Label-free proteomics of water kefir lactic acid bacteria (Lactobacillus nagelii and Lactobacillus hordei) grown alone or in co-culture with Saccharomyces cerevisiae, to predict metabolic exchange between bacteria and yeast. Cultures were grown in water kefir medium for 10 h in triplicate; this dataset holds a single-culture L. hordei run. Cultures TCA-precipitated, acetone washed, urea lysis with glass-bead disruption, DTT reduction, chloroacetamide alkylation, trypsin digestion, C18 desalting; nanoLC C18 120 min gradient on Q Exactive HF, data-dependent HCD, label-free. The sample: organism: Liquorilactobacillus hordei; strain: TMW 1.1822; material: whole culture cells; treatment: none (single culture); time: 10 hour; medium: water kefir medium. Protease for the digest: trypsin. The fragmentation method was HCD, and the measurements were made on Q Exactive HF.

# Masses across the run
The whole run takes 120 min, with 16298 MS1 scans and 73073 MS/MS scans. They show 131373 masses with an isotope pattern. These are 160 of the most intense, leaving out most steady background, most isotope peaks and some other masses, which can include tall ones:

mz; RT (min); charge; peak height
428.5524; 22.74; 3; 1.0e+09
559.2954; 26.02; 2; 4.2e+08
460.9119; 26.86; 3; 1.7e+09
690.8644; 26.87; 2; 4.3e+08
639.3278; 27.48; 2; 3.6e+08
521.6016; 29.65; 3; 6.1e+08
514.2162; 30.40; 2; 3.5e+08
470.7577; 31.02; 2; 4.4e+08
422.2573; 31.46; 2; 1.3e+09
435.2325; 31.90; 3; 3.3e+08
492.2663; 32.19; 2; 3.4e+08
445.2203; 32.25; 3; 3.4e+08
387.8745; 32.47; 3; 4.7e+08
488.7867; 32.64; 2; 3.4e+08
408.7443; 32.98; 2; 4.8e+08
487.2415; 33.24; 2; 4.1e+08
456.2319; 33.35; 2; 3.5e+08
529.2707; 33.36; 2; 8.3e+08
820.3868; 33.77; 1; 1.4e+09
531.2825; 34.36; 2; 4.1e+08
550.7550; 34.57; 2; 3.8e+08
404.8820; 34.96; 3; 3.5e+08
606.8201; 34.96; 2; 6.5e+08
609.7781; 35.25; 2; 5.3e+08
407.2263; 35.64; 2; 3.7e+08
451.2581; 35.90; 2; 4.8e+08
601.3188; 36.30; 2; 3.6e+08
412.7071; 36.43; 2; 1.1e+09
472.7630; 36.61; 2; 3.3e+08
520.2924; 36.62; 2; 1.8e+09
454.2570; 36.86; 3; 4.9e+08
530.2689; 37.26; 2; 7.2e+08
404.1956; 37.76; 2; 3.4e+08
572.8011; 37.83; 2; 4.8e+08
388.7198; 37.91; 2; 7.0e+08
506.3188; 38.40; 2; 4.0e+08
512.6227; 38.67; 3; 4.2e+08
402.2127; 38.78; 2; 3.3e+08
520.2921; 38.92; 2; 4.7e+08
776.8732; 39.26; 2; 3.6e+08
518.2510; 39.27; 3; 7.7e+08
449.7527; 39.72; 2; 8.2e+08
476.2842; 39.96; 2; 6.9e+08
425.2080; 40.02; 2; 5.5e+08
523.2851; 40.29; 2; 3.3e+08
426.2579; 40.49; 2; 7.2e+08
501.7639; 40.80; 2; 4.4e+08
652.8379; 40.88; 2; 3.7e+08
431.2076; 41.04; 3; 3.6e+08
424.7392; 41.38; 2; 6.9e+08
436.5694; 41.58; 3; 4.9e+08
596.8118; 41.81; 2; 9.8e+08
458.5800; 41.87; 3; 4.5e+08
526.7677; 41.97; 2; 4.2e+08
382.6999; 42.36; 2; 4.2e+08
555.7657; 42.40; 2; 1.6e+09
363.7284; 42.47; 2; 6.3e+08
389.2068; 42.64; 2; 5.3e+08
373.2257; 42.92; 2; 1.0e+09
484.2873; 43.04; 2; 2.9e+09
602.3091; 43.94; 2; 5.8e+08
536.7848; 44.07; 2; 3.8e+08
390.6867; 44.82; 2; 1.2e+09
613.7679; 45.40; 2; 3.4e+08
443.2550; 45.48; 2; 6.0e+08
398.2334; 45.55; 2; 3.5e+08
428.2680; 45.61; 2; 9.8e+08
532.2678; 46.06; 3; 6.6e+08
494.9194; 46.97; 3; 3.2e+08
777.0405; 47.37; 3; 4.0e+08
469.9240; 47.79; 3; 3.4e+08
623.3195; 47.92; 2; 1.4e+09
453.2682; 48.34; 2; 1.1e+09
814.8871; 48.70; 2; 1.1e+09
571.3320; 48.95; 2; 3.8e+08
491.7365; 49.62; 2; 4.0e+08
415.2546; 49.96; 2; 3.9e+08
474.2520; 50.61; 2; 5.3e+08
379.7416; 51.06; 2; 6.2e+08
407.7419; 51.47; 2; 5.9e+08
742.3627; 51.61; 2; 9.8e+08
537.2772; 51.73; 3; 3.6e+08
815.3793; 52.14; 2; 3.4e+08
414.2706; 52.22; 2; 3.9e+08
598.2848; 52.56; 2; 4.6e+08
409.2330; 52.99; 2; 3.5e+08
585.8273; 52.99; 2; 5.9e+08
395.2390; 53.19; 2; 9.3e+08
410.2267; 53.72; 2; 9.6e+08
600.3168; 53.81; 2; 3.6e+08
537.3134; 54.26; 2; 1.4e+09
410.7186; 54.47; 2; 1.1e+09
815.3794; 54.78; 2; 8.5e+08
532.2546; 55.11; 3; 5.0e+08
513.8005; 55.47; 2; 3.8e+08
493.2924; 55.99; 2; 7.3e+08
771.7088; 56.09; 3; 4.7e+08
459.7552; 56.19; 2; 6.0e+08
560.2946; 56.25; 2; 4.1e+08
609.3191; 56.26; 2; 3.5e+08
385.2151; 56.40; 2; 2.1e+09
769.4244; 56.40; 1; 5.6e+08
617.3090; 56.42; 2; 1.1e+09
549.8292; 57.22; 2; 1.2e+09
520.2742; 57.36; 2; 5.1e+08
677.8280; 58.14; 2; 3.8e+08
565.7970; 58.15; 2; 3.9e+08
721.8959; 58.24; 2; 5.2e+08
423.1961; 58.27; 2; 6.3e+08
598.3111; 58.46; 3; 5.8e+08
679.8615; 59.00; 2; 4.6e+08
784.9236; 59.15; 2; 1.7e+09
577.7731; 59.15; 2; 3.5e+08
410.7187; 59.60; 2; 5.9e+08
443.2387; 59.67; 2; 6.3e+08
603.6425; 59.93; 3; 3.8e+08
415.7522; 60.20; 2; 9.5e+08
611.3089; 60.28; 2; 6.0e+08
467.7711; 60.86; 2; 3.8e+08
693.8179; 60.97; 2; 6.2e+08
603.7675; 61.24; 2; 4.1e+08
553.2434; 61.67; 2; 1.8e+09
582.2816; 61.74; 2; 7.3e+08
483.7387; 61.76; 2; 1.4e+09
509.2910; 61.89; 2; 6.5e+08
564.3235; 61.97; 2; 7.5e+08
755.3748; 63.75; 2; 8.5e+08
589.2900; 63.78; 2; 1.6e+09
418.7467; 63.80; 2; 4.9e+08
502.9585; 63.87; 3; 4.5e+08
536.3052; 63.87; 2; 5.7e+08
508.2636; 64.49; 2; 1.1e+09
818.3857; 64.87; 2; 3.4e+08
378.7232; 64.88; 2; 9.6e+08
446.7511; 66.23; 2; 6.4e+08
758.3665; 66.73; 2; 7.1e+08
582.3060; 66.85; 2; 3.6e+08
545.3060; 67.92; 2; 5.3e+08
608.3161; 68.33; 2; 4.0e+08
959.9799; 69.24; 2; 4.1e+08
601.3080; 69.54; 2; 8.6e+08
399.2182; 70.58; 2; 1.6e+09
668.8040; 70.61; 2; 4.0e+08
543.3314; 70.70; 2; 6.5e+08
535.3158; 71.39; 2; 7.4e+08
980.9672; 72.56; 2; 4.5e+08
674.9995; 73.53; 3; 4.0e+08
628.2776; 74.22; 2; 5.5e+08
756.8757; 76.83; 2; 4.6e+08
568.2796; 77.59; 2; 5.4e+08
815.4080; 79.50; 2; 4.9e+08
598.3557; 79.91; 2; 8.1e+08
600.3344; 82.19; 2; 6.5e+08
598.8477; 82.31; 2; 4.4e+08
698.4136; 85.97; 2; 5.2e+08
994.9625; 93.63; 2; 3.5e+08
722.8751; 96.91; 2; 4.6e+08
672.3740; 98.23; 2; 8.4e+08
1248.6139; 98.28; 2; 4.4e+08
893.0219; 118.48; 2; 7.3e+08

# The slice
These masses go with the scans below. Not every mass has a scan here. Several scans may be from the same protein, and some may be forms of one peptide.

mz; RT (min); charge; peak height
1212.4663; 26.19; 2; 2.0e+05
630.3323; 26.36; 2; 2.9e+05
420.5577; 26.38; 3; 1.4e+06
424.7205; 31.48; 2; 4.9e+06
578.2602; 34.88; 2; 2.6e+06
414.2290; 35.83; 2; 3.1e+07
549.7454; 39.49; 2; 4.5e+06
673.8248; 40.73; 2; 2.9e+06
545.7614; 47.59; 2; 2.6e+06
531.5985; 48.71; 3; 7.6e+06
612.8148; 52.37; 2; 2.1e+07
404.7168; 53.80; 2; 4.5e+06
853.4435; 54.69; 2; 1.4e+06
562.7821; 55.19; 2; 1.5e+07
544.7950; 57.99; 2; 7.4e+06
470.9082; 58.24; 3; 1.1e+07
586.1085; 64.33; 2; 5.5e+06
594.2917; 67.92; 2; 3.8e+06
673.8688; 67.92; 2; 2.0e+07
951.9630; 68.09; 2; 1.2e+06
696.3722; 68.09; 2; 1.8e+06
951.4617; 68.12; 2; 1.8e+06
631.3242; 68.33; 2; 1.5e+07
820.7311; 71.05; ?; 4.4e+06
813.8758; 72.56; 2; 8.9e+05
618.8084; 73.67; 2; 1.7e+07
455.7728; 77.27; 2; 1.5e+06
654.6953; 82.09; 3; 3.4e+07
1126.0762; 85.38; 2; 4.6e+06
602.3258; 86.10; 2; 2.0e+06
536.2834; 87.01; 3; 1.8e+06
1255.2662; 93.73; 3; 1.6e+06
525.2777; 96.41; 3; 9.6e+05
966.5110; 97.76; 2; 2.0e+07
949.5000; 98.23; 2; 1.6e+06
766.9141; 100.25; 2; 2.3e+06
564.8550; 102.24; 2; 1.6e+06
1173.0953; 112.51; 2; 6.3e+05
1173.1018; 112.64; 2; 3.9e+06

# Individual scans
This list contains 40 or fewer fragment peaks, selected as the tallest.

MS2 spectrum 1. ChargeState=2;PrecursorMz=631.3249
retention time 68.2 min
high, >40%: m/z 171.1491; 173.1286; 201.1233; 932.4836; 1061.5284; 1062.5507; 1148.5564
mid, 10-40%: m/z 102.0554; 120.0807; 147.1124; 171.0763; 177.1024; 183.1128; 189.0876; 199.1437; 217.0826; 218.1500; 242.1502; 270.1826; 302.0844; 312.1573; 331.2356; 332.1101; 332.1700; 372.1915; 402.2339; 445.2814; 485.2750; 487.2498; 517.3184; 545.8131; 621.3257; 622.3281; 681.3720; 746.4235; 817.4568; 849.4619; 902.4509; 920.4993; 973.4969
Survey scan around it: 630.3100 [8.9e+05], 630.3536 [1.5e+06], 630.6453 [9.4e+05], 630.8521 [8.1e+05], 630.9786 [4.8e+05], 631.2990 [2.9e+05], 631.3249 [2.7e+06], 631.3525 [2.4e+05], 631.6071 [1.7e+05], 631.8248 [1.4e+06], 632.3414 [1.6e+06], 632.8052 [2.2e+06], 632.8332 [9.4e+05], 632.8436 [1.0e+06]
Matched peaks:
ion	m/z
y1	147.1124
y2	218.1500
y3	331.2356
y4	517.3184
y6	746.4235
y7	817.4568
y8	932.4836
y9	1061.5284
y10	1148.5564
b2	201.1233
b2-H2O	183.1128
b3-H2O	312.1573
a2	173.1286
internal SE-CO	189.0876
internal SE	217.0826
internal SED	332.1101
E immonium	102.0554
Hits:
1. ISEDATQWIAK (prob. 99%)
From: Chaperone protein ClpB (clpB, A0A3Q8CCA7, Liquorilactobacillus hordei)

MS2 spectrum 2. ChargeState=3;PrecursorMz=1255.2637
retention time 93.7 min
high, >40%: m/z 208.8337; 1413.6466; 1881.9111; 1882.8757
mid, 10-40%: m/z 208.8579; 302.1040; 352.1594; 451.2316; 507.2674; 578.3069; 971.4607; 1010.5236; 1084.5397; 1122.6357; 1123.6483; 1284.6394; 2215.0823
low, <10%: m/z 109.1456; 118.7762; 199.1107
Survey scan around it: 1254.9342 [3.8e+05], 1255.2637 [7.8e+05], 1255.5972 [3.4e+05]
Matched peaks: none made
Hits: unassigned

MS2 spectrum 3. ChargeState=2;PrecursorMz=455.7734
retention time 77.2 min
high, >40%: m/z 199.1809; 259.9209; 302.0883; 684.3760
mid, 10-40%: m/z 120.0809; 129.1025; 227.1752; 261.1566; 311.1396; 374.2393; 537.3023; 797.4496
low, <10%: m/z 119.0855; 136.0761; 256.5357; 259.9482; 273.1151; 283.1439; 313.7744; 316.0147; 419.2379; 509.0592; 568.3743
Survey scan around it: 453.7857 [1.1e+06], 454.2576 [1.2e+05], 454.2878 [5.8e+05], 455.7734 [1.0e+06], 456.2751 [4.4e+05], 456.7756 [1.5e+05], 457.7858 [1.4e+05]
Matched peaks:
ion	m/z
y2	261.1566
y5	684.3760
y6	797.4496
b2	227.1752
b3	374.2393
b4	537.3023
y1-H2O	129.1025
a2	199.1809
internal FY-CO	283.1439
internal FY	311.1396
F immonium	120.0809
Y immonium	136.0761
Hits:
1. IIFYLNK (prob. 99%)
From: 1,2-diacylglycerol 3-glucosyltransferase (BSQ49_08740, A0A3S6QQA5, Liquorilactobacillus hordei)

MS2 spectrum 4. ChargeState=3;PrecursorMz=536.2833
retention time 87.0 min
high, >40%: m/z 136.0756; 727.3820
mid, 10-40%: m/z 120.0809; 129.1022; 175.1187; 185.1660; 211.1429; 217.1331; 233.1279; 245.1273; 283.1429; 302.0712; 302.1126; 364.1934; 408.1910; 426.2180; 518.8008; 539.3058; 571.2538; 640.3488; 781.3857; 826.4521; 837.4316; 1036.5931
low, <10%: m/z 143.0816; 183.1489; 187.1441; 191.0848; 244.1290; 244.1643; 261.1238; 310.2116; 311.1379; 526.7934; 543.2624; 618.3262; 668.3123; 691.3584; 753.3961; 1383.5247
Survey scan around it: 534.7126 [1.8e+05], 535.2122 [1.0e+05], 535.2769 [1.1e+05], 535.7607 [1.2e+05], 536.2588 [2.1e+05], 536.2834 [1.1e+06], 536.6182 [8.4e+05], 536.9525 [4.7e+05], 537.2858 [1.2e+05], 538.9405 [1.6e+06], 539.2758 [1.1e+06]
Matched peaks:
ion	m/z
y1	175.1187
y3	426.2180
y4	539.3058
y5	640.3488
y6	727.3820
y6++	364.1934
y7	826.4521
y9	1036.5931
y9++	518.8008
b2	261.1238
b3	408.1910
b4	571.2538
b5	668.3123
b6	781.3857
a2	233.1279
a4	543.2624
a6	753.3961
internal PL-CO	183.1489
internal PL	211.1429
internal PF-CO	217.1331
internal PF	245.1273
internal FY-CO	283.1429
internal PLV	310.2116
internal FY	311.1379
internal PFYPL	618.3262
F immonium	120.0809
Y immonium	136.0756
Hits:
1. YPFYPLVSTINHR (prob. 98%)
From: Alpha/beta hydrolase (BSQ49_08460, A0A3Q8CDV2, Liquorilactobacillus hordei)

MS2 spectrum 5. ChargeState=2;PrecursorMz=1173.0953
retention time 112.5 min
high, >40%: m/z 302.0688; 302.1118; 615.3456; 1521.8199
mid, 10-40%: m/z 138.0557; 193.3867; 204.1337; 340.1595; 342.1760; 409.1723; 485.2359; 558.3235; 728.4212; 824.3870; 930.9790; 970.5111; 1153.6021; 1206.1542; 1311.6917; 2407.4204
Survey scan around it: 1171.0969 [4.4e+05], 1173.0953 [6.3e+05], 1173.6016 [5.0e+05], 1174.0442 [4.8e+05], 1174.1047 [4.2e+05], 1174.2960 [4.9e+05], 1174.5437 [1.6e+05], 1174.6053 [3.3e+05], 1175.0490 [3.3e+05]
Matched peaks:
ion	m/z
y2	204.1337
y6	558.3235
y7	615.3456
y8	728.4212
y11	1153.6021
y13	1311.6917
y15	1521.8199
y18++	930.9790
b5	485.2359
b8	824.3870
internal PNQ	340.1595
Hits:
1. AGLQDPNQPLGTFMFLGPTGVGK (prob. 90%)
From: Chaperone protein ClpB (clpB, A0A3Q8CCA7, Liquorilactobacillus hordei)

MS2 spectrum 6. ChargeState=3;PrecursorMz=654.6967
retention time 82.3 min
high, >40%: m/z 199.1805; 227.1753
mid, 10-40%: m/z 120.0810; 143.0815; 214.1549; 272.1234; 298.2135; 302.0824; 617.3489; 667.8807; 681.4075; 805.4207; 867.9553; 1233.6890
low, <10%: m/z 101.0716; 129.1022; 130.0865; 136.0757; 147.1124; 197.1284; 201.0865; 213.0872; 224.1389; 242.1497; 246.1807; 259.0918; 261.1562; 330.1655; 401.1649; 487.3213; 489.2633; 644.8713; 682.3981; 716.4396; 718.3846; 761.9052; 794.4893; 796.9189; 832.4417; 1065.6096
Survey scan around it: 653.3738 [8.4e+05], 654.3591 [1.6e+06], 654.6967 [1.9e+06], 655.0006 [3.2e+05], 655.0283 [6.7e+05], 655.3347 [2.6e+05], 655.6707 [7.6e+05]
Matched peaks: none made
Hits: unassigned

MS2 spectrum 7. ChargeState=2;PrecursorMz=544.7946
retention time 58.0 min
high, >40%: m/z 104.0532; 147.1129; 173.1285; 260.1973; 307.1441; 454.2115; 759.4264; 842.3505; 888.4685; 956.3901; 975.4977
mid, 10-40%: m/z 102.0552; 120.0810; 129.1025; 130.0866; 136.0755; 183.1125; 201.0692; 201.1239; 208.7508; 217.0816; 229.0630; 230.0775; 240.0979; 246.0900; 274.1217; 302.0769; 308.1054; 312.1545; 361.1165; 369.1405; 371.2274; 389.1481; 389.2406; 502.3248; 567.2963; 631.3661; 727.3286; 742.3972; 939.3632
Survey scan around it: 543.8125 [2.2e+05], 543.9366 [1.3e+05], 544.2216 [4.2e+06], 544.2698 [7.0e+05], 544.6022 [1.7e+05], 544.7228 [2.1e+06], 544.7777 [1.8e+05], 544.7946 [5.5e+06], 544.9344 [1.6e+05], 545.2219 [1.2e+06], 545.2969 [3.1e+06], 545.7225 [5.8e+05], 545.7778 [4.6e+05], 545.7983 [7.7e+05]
Matched peaks:
ion	m/z
y1	147.1129
y2	260.1973
y3	389.2406
y4	502.3248
y5	631.3661
y6	759.4264
y7	888.4685
y8	975.4977
b2	201.1239
y1-H2O	129.1025
y1-NH3	130.0866
y3-H2O	371.2274
y6-NH3	742.3972
b2-H2O	183.1125
b3-H2O	312.1545
a2	173.1285
internal SE	217.0816
E immonium	102.0552
Hits:
1. LSEQEIELK (prob. 99%)
From: Chaperone protein ClpB (clpB, A0A3Q8CCA7, Liquorilactobacillus hordei)
Likely also present: MNDC[Carbamidomethyl]IFC[Carbamidomethyl]K, charge 2, m/z 544.22; its peaks: b2 246.0900, y2 307.1441, b3 361.1165, y3 454.2115, y4 567.2963, y5 727.3286, y6 842.3505

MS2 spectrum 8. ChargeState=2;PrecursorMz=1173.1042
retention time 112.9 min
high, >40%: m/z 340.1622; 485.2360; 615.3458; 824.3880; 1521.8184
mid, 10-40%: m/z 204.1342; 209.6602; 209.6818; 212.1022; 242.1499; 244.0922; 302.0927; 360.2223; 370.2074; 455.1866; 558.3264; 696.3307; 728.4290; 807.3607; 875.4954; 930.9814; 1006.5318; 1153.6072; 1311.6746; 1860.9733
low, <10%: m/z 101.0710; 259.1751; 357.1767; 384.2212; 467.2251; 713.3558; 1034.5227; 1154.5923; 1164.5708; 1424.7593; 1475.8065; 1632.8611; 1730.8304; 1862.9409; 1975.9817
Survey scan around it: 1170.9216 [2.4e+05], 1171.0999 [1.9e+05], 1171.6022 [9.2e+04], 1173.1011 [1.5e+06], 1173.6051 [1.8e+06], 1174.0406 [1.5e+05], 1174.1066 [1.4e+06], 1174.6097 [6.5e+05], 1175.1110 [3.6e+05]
The same precursor as scan 5 and at about the same time. Recurring here: that scan's y2, y6, y7, y8, y11, y13, y15 and y18++.
Matched peaks:
ion	m/z
y2	204.1342
y4	360.2223
y6	558.3264
y7	615.3458
y8	728.4290
y9	875.4954
y10	1006.5318
y11	1153.6072
y13	1311.6746
y14	1424.7593
y15	1521.8184
y18	1860.9733
y18++	930.9814
y19	1975.9817
b3	242.1499
b4	370.2074
b5	485.2360
b7	696.3307
b8	824.3880
b10	1034.5227
y16-NH3	1632.8611
b5-H2O	467.2251
b8-NH3	807.3607
a2	101.0710
p-NH3++	1164.5708
internal PN	212.1022
internal QD	244.0922
internal PNQ	340.1622
internal LQD	357.1767
internal QDPN	455.1866
Hits:
1. AGLQDPNQPLGTFMFLGPTGVGK (prob. 99%)
From: Chaperone protein ClpB (clpB, A0A3Q8CCA7, Liquorilactobacillus hordei)

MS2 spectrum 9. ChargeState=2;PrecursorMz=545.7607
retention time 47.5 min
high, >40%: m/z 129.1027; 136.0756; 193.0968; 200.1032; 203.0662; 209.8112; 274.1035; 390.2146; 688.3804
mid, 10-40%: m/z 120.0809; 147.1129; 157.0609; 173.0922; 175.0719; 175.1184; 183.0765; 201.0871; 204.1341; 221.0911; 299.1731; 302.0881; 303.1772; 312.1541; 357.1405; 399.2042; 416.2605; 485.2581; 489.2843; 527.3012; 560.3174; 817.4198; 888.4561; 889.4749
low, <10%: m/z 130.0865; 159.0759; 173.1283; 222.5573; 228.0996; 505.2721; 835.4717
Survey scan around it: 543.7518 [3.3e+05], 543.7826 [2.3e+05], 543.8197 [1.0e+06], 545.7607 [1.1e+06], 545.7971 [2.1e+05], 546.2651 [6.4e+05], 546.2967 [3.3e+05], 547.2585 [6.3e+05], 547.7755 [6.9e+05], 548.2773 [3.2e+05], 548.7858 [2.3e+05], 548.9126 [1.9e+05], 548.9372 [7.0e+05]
Matched peaks:
ion	m/z
y1	147.1129
y2	204.1341
y3	390.2146
y4	489.2843
y5	560.3174
y7	688.3804
y8	817.4198
y9	888.4561
b2	203.0662
b3	274.1035
y1-H2O	129.1027
y1-NH3	130.0865
a2	175.0719
internal AE-CO	173.0922
internal AE-H2O	183.0765
internal GAA	200.1032
internal AE	201.0871
internal GAAV	299.1731
Hits:
1. SDAEGAAVWGK (prob. 99%)
From: Phage capsid protein (BSQ49_05080, A0A3S6QTJ0, Liquorilactobacillus hordei)

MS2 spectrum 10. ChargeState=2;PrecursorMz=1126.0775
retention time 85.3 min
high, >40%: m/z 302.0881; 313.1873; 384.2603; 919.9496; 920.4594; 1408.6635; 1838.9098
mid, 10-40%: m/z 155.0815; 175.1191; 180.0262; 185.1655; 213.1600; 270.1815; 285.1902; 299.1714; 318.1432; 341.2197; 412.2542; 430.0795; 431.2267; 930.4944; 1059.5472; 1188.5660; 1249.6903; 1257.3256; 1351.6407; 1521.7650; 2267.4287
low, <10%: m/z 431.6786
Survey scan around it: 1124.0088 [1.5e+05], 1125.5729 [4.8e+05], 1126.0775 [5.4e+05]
Matched peaks:
ion	m/z
y1	175.1191
y9	930.4944
y10	1059.5472
y11	1188.5660
y12	1351.6407
y13	1408.6635
y14	1521.7650
y17	1838.9098
y17++	919.9496
b2	213.1600
b3	270.1815
b4	341.2197
b5	412.2542
a2	185.1655
a5	384.2603
internal PG	155.0815
internal GQL	299.1714
internal PGY	318.1432
internal PGYI	431.2267
y17++ M+1	920.4594
Hits:
1. LVGAAPGYIGYEEGGQLTEAVR as its M+1 isotope (prob. 99%)
From: Chaperone protein ClpB (clpB, A0A3Q8CCA7, Liquorilactobacillus hordei)

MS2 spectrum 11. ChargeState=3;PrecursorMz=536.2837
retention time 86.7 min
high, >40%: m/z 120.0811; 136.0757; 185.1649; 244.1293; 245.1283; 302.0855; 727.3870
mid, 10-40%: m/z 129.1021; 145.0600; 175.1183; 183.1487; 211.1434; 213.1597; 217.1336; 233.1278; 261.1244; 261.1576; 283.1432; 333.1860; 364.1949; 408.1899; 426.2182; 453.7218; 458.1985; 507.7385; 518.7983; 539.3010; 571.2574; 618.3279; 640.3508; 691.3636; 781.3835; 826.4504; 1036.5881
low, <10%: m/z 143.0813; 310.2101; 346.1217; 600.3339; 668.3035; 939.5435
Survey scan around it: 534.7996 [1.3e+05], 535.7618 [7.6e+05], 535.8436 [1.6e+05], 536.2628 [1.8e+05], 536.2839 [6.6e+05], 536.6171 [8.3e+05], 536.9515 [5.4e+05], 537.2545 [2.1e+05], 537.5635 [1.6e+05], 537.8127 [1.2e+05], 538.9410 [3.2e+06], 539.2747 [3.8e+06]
Same precursor as scan 4 and at about the same time. Shared peaks include that scan's y3, y4, y5, y6, y6++, y7, y9 and y9++.
Matched peaks:
ion	m/z
y1	175.1183
y3	426.2182
y4	539.3010
y5	640.3508
y6	727.3870
y6++	364.1949
y7	826.4504
y8	939.5435
y9	1036.5881
y9++	518.7983
y10++	600.3339
b2	261.1244
b3	408.1899
b4	571.2574
b5	668.3035
b6	781.3835
a2	233.1278
internal PL-CO	183.1487
internal LV-CO	185.1649
internal PL	211.1434
internal LV	213.1597
internal PF-CO	217.1336
internal PF	245.1283
internal PLV	310.2101
internal PFYPL	618.3279
F immonium	120.0811
Y immonium	136.0757
Hits:
1. YPFYPLVSTINHR (prob. 98%)
From: Alpha/beta hydrolase (BSQ49_08460, A0A3Q8CDV2, Liquorilactobacillus hordei)

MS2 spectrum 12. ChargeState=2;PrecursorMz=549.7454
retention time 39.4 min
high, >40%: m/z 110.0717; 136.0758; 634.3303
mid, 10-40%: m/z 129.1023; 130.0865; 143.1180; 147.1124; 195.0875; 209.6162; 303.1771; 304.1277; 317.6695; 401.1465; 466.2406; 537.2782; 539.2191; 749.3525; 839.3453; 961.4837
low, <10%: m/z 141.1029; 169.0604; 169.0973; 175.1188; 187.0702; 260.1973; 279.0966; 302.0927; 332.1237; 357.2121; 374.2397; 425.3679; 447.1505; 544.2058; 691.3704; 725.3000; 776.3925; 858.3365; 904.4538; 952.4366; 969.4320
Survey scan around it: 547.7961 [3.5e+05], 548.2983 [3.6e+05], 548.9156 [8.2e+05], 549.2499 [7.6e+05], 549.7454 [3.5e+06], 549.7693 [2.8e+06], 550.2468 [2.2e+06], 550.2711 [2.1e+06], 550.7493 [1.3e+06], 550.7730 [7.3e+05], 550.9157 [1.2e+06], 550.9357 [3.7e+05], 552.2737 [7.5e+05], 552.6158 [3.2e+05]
Matched peaks:
ion	m/z
y1	175.1188
y3	303.1771
y4	466.2406
y5	537.2782
y6	634.3303
y6++	317.6695
y7	749.3525
b2	187.0702
b2-H2O	169.0604
b3-H2O	332.1237
b4-H2O	447.1505
b5-H2O	544.2058
internal PA-CO	141.1029
internal PA	169.0973
internal YD	279.0966
Y immonium	136.0758
Hits:
1. EGYDPAYGAR (prob. 99%)
From: Chaperone protein ClpB (clpB, A0A3Q8CCA7, Liquorilactobacillus hordei)

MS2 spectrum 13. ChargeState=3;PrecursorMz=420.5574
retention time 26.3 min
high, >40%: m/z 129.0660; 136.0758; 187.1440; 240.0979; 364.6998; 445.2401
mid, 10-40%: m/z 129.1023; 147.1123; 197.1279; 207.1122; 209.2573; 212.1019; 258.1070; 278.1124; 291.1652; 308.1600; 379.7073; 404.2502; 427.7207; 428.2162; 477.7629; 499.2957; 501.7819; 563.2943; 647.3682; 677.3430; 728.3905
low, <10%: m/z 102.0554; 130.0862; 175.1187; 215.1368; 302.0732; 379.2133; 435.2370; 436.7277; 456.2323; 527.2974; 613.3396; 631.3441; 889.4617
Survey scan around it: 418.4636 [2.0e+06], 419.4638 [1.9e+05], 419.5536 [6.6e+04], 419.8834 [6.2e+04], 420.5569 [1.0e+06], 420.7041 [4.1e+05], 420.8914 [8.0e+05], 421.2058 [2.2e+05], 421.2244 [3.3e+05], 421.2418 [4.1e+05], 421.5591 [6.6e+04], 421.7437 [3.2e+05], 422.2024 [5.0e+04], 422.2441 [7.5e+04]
Matched peaks:
ion	m/z
y1	147.1123
y3	291.1652
y4	404.2502
y6	647.3682
y8	889.4617
y8++	445.2401
y9++	501.7819
b2	258.1070
y1-H2O	129.1023
y1-NH3	130.0862
y7-H2O++	379.2133
y7-NH3++	379.7073
y8-NH3++	436.7277
b2-H2O	240.0979
a1	102.0554
Hits:
1. EQINQDKLGSK (prob. 99%)
From: 1,2-diacylglycerol 3-glucosyltransferase (BSQ49_08740, A0A3S6QQA5, Liquorilactobacillus hordei)

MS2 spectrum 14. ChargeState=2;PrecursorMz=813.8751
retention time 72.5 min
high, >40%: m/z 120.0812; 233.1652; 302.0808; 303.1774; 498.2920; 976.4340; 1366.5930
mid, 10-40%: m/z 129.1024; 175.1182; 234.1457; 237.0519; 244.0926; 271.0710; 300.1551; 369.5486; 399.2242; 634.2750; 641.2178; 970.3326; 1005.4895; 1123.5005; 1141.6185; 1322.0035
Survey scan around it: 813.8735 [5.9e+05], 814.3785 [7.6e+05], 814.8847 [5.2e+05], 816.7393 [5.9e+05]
Matched peaks:
ion	m/z
y1	175.1182
y2	303.1774
y5	634.2750
y8	976.4340
y9	1123.5005
y11	1366.5930
a2	233.1652
internal NE	244.0926
F immonium	120.0812
Hits:
1. FINEFNDISEDQR (prob. 99%)
From: Cytoplasmic protein (BSQ49_05745, A0A3S6QPY4, Liquorilactobacillus hordei)

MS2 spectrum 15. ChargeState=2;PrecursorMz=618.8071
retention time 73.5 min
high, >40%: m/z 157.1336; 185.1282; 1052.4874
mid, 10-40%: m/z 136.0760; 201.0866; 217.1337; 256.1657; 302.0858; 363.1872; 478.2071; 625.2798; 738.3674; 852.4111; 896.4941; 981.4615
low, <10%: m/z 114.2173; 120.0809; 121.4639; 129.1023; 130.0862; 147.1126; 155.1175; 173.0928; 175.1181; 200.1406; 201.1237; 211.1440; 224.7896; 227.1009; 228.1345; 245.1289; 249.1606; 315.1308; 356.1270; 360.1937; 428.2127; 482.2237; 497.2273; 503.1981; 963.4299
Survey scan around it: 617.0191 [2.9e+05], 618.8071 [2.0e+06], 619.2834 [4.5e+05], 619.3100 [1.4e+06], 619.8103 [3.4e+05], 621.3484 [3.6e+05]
Matched peaks:
ion	m/z
y1	147.1126
y3	363.1872
y5	625.2798
y6	738.3674
y7	852.4111
y8	981.4615
y9	1052.4874
b2	185.1282
b3	256.1657
y1-H2O	129.1023
y1-NH3	130.0862
y8-H2O	963.4299
b5-NH3	482.2237
a2	157.1336
internal AE-CO	173.0928
internal NL-CO	200.1406
internal AE	201.0866
internal NL	228.1345
internal AEN	315.1308
internal LAEN	428.2127
F immonium	120.0809
Hits:
1. ALAENLFDSEK (prob. 99%)
From: Chaperone protein ClpB (clpB, A0A3Q8CCA7, Liquorilactobacillus hordei)

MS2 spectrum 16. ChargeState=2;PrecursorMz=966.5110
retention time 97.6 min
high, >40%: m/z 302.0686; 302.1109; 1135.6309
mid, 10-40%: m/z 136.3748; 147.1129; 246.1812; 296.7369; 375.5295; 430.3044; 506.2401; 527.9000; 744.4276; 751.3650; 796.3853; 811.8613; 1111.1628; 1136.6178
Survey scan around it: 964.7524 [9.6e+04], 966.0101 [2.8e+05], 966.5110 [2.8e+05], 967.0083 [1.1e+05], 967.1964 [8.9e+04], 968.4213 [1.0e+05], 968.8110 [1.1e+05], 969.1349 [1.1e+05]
Matched peaks: none made
Hits: no confident match

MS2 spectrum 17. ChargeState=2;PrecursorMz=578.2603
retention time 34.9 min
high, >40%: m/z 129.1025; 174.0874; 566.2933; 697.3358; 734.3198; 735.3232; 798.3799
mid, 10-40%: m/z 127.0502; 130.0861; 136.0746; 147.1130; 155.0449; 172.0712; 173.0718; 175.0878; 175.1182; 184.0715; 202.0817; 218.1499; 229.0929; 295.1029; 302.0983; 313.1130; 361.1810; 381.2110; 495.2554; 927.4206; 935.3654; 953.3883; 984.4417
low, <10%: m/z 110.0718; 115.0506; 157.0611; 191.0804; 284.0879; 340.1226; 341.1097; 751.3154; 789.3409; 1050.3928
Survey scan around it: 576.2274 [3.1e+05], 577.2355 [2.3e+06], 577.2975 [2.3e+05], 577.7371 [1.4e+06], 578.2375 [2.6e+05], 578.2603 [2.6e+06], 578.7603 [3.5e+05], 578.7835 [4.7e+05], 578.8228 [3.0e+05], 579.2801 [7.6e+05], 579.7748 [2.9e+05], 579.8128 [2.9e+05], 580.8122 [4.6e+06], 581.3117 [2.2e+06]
Matched peaks:
ion	m/z
y1	147.1130
y2	218.1499
y3	381.2110
y4	495.2554
y5	566.2933
y6	697.3358
y7	798.3799
y8	927.4206
y9	984.4417
b2	172.0712
b3	229.0929
y1-H2O	129.1025
y1-NH3	130.0861
b2-NH3	155.0449
b4-H2O	340.1226
b4-NH3	341.1097
Y immonium	136.0746
Hits:
1. GNGETMANYAK (prob. 99%)
From: Alpha/beta hydrolase (BSQ49_08460, A0A3Q8CDV2, Liquorilactobacillus hordei)

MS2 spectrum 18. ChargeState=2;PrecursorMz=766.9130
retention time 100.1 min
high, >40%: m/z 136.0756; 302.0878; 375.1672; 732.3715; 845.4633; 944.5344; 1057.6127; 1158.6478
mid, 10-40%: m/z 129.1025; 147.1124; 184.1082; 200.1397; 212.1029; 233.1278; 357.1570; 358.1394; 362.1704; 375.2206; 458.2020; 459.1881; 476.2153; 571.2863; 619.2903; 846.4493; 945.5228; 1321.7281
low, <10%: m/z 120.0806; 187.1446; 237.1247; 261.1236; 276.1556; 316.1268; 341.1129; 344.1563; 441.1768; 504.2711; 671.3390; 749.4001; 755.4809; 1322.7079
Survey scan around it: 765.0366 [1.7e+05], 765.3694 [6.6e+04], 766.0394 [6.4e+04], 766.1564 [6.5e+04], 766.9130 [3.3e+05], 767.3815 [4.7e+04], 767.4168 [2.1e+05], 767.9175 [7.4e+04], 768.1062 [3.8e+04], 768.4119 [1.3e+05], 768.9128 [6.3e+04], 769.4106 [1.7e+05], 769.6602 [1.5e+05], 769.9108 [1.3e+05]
Matched peaks:
ion	m/z
y1	147.1124
y2	276.1556
y3	375.2206
y4	504.2711
y5	619.2903
y6	732.3715
y7	845.4633
y8	944.5344
y9	1057.6127
y10	1158.6478
y11	1321.7281
b2	212.1029
b3	375.1672
b4	476.2153
y1-H2O	129.1025
b3-H2O	357.1570
b3-NH3	358.1394
b4-H2O	458.2020
b4-NH3	459.1881
b5-H2O	571.2863
b6-NH3	671.3390
a2	184.1082
internal PY-CO	233.1278
internal PY	261.1236
internal PYT	362.1704
Y immonium	136.0756
Hits:
1. NPYTIVLLDEVEK (prob. 99%)
From: Chaperone protein ClpB (clpB, A0A3Q8CCA7, Liquorilactobacillus hordei)

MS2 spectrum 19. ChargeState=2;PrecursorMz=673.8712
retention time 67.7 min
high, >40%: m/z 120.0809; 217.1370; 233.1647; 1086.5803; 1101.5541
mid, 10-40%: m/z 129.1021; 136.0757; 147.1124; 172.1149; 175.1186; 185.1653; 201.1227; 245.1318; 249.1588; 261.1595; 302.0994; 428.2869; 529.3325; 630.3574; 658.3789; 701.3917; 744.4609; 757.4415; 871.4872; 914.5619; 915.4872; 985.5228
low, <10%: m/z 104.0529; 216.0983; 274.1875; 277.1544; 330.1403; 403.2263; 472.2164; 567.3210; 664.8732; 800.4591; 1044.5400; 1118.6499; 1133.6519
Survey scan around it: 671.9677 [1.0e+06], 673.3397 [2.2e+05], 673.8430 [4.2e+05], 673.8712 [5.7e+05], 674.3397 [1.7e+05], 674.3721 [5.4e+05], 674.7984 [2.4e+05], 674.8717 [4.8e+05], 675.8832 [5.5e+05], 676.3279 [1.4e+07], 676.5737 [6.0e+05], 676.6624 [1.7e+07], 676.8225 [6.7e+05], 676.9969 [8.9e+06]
Matched peaks:
ion	m/z
y1	147.1124
y4	428.2869
y5	529.3325
y6	658.3789
y7	757.4415
y8	871.4872
y9	985.5228
y10	1086.5803
b2	261.1595
y1-H2O	129.1021
y2-NH3	201.1227
a2	233.1647
p-H2O++	664.8732
internal TN	216.0983
internal TNN	330.1403
F immonium	120.0809
Hits:
1. FITNNVETPLAK (prob. 99%)
From: Chaperone protein ClpB (clpB, A0A3Q8CCA7, Liquorilactobacillus hordei)
Likely also present: MIGEDVAQVEVR, charge 2, m/z 673.34; its peaks: y1 175.1186, b2 245.1318, y2 274.1875, y3 403.2263, y5 630.3574, y6 701.3917, y7 800.4591, y8 915.4872, y10 1101.5541

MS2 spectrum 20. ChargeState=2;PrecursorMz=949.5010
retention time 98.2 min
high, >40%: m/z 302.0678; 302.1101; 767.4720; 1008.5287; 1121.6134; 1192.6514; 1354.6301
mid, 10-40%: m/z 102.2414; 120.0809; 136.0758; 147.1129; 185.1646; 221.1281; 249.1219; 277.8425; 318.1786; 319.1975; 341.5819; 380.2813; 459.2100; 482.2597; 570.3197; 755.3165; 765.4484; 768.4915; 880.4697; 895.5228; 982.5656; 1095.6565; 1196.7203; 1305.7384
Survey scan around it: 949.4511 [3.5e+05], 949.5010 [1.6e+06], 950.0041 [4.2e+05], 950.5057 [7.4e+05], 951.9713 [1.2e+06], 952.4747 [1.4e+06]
Matched peaks:
ion	m/z
y1	147.1129
y3	319.1975
y4	482.2597
y7	765.4484
y8	880.4697
y9	1008.5287
y10	1121.6134
y11	1192.6514
y12	1305.7384
b2	249.1219
a2	221.1281
F immonium	120.0809
Y immonium	136.0758
Hits:
1. TFDQTLALQDGLLYTAK (prob. 99%)
From: Phage capsid protein (BSQ49_05080, A0A3S6QTJ0, Liquorilactobacillus hordei)

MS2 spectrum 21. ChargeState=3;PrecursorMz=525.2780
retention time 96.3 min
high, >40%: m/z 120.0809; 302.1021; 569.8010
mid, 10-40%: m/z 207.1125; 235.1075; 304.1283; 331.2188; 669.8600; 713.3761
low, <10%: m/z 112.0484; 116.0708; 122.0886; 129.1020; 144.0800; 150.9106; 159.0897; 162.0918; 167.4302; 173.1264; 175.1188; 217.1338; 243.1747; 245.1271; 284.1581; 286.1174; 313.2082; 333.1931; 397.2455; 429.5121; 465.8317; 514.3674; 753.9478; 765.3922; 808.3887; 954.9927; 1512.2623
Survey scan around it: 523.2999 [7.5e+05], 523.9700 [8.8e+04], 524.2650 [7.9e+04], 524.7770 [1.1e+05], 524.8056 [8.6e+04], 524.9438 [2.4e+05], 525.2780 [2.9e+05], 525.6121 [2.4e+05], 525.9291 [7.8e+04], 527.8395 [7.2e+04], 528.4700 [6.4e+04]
Matched peaks:
ion	m/z
y1	175.1188
y2	331.2188
y9++	569.8010
y11++	669.8600
y12++	713.3761
b2	235.1075
y2-H2O	313.2082
b3-H2O	304.1283
a2	207.1125
internal PF-CO	217.1338
internal PF	245.1271
F immonium	120.0809
Hits:
1. FSSIPFISFTDRR as its M+1 isotope (prob. 90%)
From: 1,2-diacylglycerol 3-glucosyltransferase (BSQ49_08740, A0A3S6QQA5, Liquorilactobacillus hordei)

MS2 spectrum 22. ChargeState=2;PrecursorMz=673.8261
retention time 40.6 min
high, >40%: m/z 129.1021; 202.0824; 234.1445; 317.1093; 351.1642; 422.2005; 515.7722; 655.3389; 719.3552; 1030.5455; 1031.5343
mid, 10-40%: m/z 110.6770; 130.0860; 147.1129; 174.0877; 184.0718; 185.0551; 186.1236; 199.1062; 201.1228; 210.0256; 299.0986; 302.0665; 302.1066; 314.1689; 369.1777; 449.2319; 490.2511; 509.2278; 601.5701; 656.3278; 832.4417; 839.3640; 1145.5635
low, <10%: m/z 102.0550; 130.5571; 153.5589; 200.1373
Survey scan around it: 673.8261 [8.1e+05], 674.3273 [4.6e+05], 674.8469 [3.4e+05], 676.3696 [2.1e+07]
Matched peaks:
ion	m/z
y1	147.1129
y4	490.2511
y6	719.3552
y7	832.4417
y9	1030.5455
y9++	515.7722
y10	1145.5635
b2	202.0824
b3	317.1093
y1-H2O	129.1021
y1-NH3	130.0860
b2-H2O	184.0718
b2-NH3	185.0551
b3-H2O	299.0986
a2	174.0877
internal PT	199.1062
internal PTITQD	656.3278
E immonium	102.0550
Hits:
1. NSDPTITQDEVK (prob. 99%)
From: Phage capsid protein (BSQ49_05080, A0A3S6QTJ0, Liquorilactobacillus hordei)

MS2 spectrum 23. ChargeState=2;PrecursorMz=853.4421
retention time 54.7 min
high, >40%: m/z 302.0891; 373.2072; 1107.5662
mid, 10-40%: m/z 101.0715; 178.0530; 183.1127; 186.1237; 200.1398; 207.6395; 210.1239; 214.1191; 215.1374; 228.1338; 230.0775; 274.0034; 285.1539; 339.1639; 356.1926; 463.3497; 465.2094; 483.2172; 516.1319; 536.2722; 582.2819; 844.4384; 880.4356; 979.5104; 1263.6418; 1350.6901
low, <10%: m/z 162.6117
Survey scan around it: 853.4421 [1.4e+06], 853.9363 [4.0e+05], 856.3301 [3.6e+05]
Matched peaks:
ion	m/z
y3	373.2072
y4	536.2722
y8	880.4356
y9	979.5104
y10	1107.5662
y12	1263.6418
y13	1350.6901
b2	228.1338
b3	356.1926
b2-H2O	210.1239
b3-NH3	339.1639
b5-NH3	483.2172
b6-NH3	582.2819
a1	101.0715
a2	200.1398
p-H2O++	844.4384
internal GVQ	285.1539
Hits:
1. QVQSGVQVTGSVYPEK (prob. 99%)
From: Phage capsid protein (BSQ49_05080, A0A3S6QTJ0, Liquorilactobacillus hordei)

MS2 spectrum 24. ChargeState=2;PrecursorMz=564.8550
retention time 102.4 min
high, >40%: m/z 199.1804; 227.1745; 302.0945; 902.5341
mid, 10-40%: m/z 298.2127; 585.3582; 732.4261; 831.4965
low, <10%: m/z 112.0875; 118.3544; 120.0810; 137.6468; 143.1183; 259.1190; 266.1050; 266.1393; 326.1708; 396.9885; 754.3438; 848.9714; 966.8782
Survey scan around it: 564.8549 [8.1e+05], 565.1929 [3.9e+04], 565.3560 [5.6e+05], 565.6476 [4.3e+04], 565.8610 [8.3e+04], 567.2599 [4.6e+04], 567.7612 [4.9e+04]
Matched peaks:
ion	m/z
y5	585.3582
y6	732.4261
y7	831.4965
y8	902.5341
b2	227.1745
b3	298.2127
a2	199.1804
internal PEV	326.1708
F immonium	120.0810
Hits:
1. LIAVFPEVLK (prob. 90%)
From: 1,2-diacylglycerol 3-glucosyltransferase (BSQ49_08740, A0A3S6QQA5, Liquorilactobacillus hordei)

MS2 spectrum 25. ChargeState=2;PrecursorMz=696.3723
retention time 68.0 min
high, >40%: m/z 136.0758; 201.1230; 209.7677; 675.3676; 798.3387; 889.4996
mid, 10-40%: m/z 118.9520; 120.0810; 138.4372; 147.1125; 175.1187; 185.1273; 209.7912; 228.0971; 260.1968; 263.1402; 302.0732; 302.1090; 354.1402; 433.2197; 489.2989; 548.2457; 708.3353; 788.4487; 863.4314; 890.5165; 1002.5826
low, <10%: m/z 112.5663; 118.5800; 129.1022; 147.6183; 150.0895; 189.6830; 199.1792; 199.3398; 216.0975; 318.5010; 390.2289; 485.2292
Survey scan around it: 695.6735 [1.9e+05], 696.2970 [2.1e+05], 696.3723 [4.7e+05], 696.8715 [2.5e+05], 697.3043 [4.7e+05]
Matched peaks:
ion	m/z
y1	147.1125
y4	390.2289
y5	489.2989
y7	675.3676
y8	788.4487
y9	889.4996
y10	1002.5826
y1-H2O	129.1022
y2-NH3	201.1230
b3-H2O	228.0971
b6-H2O	485.2292
Hits:
1. ASSGSITLADVATAK (prob. 99%)
From: Phage capsid protein (BSQ49_05080, A0A3S6QTJ0, Liquorilactobacillus hordei)

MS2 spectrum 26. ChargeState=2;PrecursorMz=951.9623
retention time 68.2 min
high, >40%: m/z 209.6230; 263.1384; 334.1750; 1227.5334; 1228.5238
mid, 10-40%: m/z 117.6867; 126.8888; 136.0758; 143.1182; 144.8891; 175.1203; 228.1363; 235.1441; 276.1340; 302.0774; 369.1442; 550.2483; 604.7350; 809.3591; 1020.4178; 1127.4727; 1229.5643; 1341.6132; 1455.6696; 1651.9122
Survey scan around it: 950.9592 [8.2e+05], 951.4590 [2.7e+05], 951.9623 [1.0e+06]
Matched peaks:
ion	m/z
y6	550.2483
y9	809.3591
y13	1227.5334
b2	263.1384
b3	334.1750
a2	235.1441
Y immonium	136.0758
Hits:
1. VYALNITDTTASTDSGSGK as its M+2 isotope (prob. 90%)
From: Phage capsid protein (BSQ49_05080, A0A3S6QTJ0, Liquorilactobacillus hordei)

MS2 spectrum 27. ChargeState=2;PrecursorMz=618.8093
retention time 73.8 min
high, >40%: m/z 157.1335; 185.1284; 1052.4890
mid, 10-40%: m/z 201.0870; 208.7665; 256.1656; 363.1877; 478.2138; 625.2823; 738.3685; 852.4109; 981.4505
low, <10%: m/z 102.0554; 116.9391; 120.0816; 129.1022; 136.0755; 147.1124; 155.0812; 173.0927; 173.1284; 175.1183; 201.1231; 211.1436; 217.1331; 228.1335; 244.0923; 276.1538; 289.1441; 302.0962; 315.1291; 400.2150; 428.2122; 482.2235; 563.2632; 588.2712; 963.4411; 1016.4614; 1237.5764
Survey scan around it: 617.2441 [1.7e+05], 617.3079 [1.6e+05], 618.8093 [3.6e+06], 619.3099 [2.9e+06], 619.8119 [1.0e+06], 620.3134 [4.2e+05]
The same precursor as scan 15 and at about the same time. Recurring here: scan 15's b3, y1, y3, y5, y6, y7, y8 and y9.
Matched peaks:
ion	m/z
y1	147.1124
y2	276.1538
y3	363.1877
y4	478.2138
y5	625.2823
y6	738.3685
y7	852.4109
y8	981.4505
y9	1052.4890
b2	185.1284
b3	256.1656
y1-H2O	129.1022
y8-H2O	963.4411
b5-NH3	482.2235
a2	157.1335
internal AE-CO	173.0927
internal AE	201.0870
internal NL	228.1335
internal EN	244.0923
internal AEN	315.1291
internal LAEN	428.2122
E immonium	102.0554
F immonium	120.0816
Hits:
1. ALAENLFDSEK (prob. 99%)
From: Chaperone protein ClpB (clpB, A0A3Q8CCA7, Liquorilactobacillus hordei)

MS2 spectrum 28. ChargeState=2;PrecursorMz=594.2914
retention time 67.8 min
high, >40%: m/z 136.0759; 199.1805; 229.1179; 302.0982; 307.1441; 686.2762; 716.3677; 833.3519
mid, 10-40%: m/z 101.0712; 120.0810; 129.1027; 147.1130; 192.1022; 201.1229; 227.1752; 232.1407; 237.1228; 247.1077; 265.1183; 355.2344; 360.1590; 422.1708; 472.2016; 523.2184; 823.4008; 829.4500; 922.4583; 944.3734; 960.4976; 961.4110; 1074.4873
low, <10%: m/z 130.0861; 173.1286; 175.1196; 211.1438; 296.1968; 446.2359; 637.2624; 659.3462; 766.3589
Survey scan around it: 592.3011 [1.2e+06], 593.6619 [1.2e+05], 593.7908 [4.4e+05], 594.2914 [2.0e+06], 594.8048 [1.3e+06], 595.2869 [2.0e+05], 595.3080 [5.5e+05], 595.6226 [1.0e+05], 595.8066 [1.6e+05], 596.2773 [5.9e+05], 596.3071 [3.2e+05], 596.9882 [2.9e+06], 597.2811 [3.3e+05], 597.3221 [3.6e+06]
Matched peaks:
ion	m/z
y1	147.1130
y2	307.1441
y3	422.1708
y4	523.2184
y5	686.2762
y6	833.3519
y7	961.4110
y8	1074.4873
b2	227.1752
b3	355.2344
y1-H2O	129.1027
y1-NH3	130.0861
y7-H2O++	472.2016
a2	199.1805
internal YT-CO	237.1228
internal YT-H2O	247.1077
internal YT	265.1183
Q immonium	101.0712
F immonium	120.0810
Y immonium	136.0759
Hits:
1. ILQFYTDC[Carbamidomethyl]K (prob. 99%)
From: 1,2-diacylglycerol 3-glucosyltransferase (BSQ49_08740, A0A3S6QQA5, Liquorilactobacillus hordei)

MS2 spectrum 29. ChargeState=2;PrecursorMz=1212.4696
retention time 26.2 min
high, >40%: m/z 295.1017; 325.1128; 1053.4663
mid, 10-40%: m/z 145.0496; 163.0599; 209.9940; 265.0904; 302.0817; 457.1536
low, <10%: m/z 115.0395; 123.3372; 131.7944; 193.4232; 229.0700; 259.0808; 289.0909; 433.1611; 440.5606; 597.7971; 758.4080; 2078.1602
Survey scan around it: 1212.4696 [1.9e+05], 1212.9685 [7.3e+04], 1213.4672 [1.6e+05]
Matched peaks: none made
Hits: no confident match

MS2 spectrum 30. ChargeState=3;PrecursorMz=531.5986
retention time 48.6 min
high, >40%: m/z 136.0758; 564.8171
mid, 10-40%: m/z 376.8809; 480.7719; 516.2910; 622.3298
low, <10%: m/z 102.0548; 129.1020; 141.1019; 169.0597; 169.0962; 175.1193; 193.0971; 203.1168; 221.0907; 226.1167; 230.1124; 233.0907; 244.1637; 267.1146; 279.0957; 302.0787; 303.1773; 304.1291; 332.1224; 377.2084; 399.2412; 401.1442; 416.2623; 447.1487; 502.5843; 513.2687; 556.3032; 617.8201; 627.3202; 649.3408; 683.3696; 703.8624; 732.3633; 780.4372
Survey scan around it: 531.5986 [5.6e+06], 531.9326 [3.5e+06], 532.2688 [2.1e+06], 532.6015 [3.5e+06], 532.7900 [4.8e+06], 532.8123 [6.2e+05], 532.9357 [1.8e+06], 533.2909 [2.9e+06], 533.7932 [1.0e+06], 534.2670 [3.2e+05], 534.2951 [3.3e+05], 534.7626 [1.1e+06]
Matched peaks:
ion	m/z
y1	175.1193
y2	303.1773
y3	416.2623
y7++	399.2412
y8++	480.7719
y9++	516.2910
y10++	564.8171
y11++	622.3298
y12++	703.8624
y10-NH3++	556.3032
b2-H2O	169.0597
b3-H2O	332.1224
b4-H2O	447.1487
a1	102.0548
internal PA-CO	141.1019
internal PA	169.0962
internal GY-CO	193.0971
internal GY	221.0907
internal YD	279.0957
Y immonium	136.0758
Hits:
1. EGYDPAYGARPLQR (prob. 99%)
From: Chaperone protein ClpB (clpB, A0A3Q8CCA7, Liquorilactobacillus hordei)

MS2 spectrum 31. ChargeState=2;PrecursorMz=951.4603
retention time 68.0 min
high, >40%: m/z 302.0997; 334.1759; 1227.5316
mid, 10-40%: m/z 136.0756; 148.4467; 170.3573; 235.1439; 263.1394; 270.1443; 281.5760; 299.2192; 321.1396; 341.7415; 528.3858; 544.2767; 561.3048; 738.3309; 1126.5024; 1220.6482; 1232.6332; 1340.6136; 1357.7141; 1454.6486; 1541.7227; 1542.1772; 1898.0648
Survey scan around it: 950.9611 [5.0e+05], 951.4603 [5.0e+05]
Matched peaks:
ion	m/z
y8	738.3309
y12	1126.5024
y13	1227.5316
y14	1340.6136
y15	1454.6486
b2	263.1394
b3	334.1759
b5	561.3048
b5-NH3	544.2767
b12-H2O	1232.6332
a2	235.1439
Y immonium	136.0756
Hits:
1. VYALNITDTTASTDSGSGK as its M+1 isotope (prob. 90%)
From: Phage capsid protein (BSQ49_05080, A0A3S6QTJ0, Liquorilactobacillus hordei)

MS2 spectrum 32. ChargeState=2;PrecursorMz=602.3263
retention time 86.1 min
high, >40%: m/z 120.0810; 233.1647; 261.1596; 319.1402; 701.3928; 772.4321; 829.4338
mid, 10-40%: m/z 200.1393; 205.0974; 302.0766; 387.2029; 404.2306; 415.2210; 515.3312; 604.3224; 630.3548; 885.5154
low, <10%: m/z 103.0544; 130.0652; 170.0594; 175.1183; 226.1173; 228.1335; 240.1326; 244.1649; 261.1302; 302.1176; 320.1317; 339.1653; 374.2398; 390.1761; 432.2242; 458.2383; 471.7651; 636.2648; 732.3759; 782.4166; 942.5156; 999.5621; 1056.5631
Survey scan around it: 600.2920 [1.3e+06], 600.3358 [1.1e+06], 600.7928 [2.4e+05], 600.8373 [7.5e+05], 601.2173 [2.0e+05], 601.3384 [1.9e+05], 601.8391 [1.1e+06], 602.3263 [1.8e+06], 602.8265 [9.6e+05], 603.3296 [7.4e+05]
Matched peaks:
ion	m/z
y1	175.1183
y4	515.3312
y5	630.3548
y6	701.3928
y7	772.4321
y8	885.5154
y9	999.5621
b2	205.0974
b3	319.1402
b4	432.2242
b3-NH3	302.1176
a4	404.2306
internal NI-CO	200.1393
internal NI	228.1335
F immonium	120.0810
Hits:
1. FGNIAADLNLR (prob. 99%)
From: 1,2-diacylglycerol 3-glucosyltransferase (BSQ49_08740, A0A3S6QQA5, Liquorilactobacillus hordei)

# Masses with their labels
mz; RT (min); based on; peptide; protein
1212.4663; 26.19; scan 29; unknown; -
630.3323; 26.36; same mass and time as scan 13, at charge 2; EQINQDKLGSK; 1,2-diacylglycerol 3-glucosyltransferase (A0A3S6QQA5)
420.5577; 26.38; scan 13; EQINQDKLGSK; 1,2-diacylglycerol 3-glucosyltransferase (A0A3S6QQA5)
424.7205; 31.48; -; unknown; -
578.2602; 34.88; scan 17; GNGETMANYAK; Alpha/beta hydrolase (A0A3Q8CDV2)
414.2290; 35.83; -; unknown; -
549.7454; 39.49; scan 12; EGYDPAYGAR; clpB
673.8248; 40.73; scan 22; NSDPTITQDEVK; Phage capsid protein (A0A3S6QTJ0)
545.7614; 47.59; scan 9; SDAEGAAVWGK; Phage capsid protein (A0A3S6QTJ0)
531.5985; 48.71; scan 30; EGYDPAYGARPLQR; clpB
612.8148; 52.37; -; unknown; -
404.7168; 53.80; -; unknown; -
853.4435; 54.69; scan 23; QVQSGVQVTGSVYPEK; Phage capsid protein (A0A3S6QTJ0)
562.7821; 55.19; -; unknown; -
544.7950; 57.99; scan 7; LSEQEIELK; clpB
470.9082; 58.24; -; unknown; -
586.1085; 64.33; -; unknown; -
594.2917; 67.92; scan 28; ILQFYTDC[Carbamidomethyl]K; 1,2-diacylglycerol 3-glucosyltransferase (A0A3S6QQA5)
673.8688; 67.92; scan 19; FITNNVETPLAK; clpB
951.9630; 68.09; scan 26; VYALNITDTTASTDSGSGK as its M+2 isotope; Phage capsid protein (A0A3S6QTJ0)
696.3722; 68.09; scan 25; ASSGSITLADVATAK; Phage capsid protein (A0A3S6QTJ0)
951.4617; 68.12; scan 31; VYALNITDTTASTDSGSGK as its M+1 isotope; Phage capsid protein (A0A3S6QTJ0)
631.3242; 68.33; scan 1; ISEDATQWIAK; clpB
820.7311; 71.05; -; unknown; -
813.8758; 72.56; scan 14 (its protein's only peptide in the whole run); FINEFNDISEDQR; Cytoplasmic protein (A0A3S6QPY4) (rests on one peptide)
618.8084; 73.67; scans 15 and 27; ALAENLFDSEK; clpB
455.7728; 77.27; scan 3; IIFYLNK; 1,2-diacylglycerol 3-glucosyltransferase (A0A3S6QQA5)
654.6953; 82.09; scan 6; unknown; -
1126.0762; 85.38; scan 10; LVGAAPGYIGYEEGGQLTEAVR as its M+1 isotope; clpB
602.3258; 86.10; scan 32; FGNIAADLNLR; 1,2-diacylglycerol 3-glucosyltransferase (A0A3S6QQA5)
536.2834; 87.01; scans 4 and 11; YPFYPLVSTINHR; Alpha/beta hydrolase (A0A3Q8CDV2)
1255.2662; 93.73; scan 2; unknown; -
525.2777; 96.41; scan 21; FSSIPFISFTDRR as its M+1 isotope; 1,2-diacylglycerol 3-glucosyltransferase (A0A3S6QQA5)
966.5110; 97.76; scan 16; unknown; -
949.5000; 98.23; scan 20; TFDQTLALQDGLLYTAK; Phage capsid protein (A0A3S6QTJ0)
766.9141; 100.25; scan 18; NPYTIVLLDEVEK; clpB
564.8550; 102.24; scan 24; LIAVFPEVLK; 1,2-diacylglycerol 3-glucosyltransferase (A0A3S6QQA5)
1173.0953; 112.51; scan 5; AGLQDPNQPLGTFMFLGPTGVGK; clpB
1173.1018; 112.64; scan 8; AGLQDPNQPLGTFMFLGPTGVGK; clpB

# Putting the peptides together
- Scans 1, 5, 7, 8, 10, 12, 15, 18, 19, 27 and 30: 9 peptides of Chaperone protein ClpB (clpB, A0A3Q8CCA7, Liquorilactobacillus hordei). These scans cover residues 590-612, 618-628, 647-668, 670-682 and 788-833 of its 865 residues.
- Scans 3, 13, 21, 24, 28 and 32: 6 peptides of 1,2-diacylglycerol 3-glucosyltransferase (BSQ49_08740, A0A3S6QQA5, Liquorilactobacillus hordei). These scans cover residues 57-69, 185-195, 222-231, 338-344, 347-357 and 370-378 of its 394 residues.
- Scans 4, 11 and 17: 2 peptides of Alpha/beta hydrolase (BSQ49_08460, A0A3Q8CDV2, Liquorilactobacillus hordei). These scans cover residues 100-110 and 215-227 of its 310 residues.
- Scans 9, 20, 22, 23, 25, 26 and 31: 6 peptides of Phage capsid protein (BSQ49_05080, A0A3S6QTJ0, Liquorilactobacillus hordei). These scans cover residues 66-77, 133-143, 219-249, 340-356 and 371-389 of its 389 residues.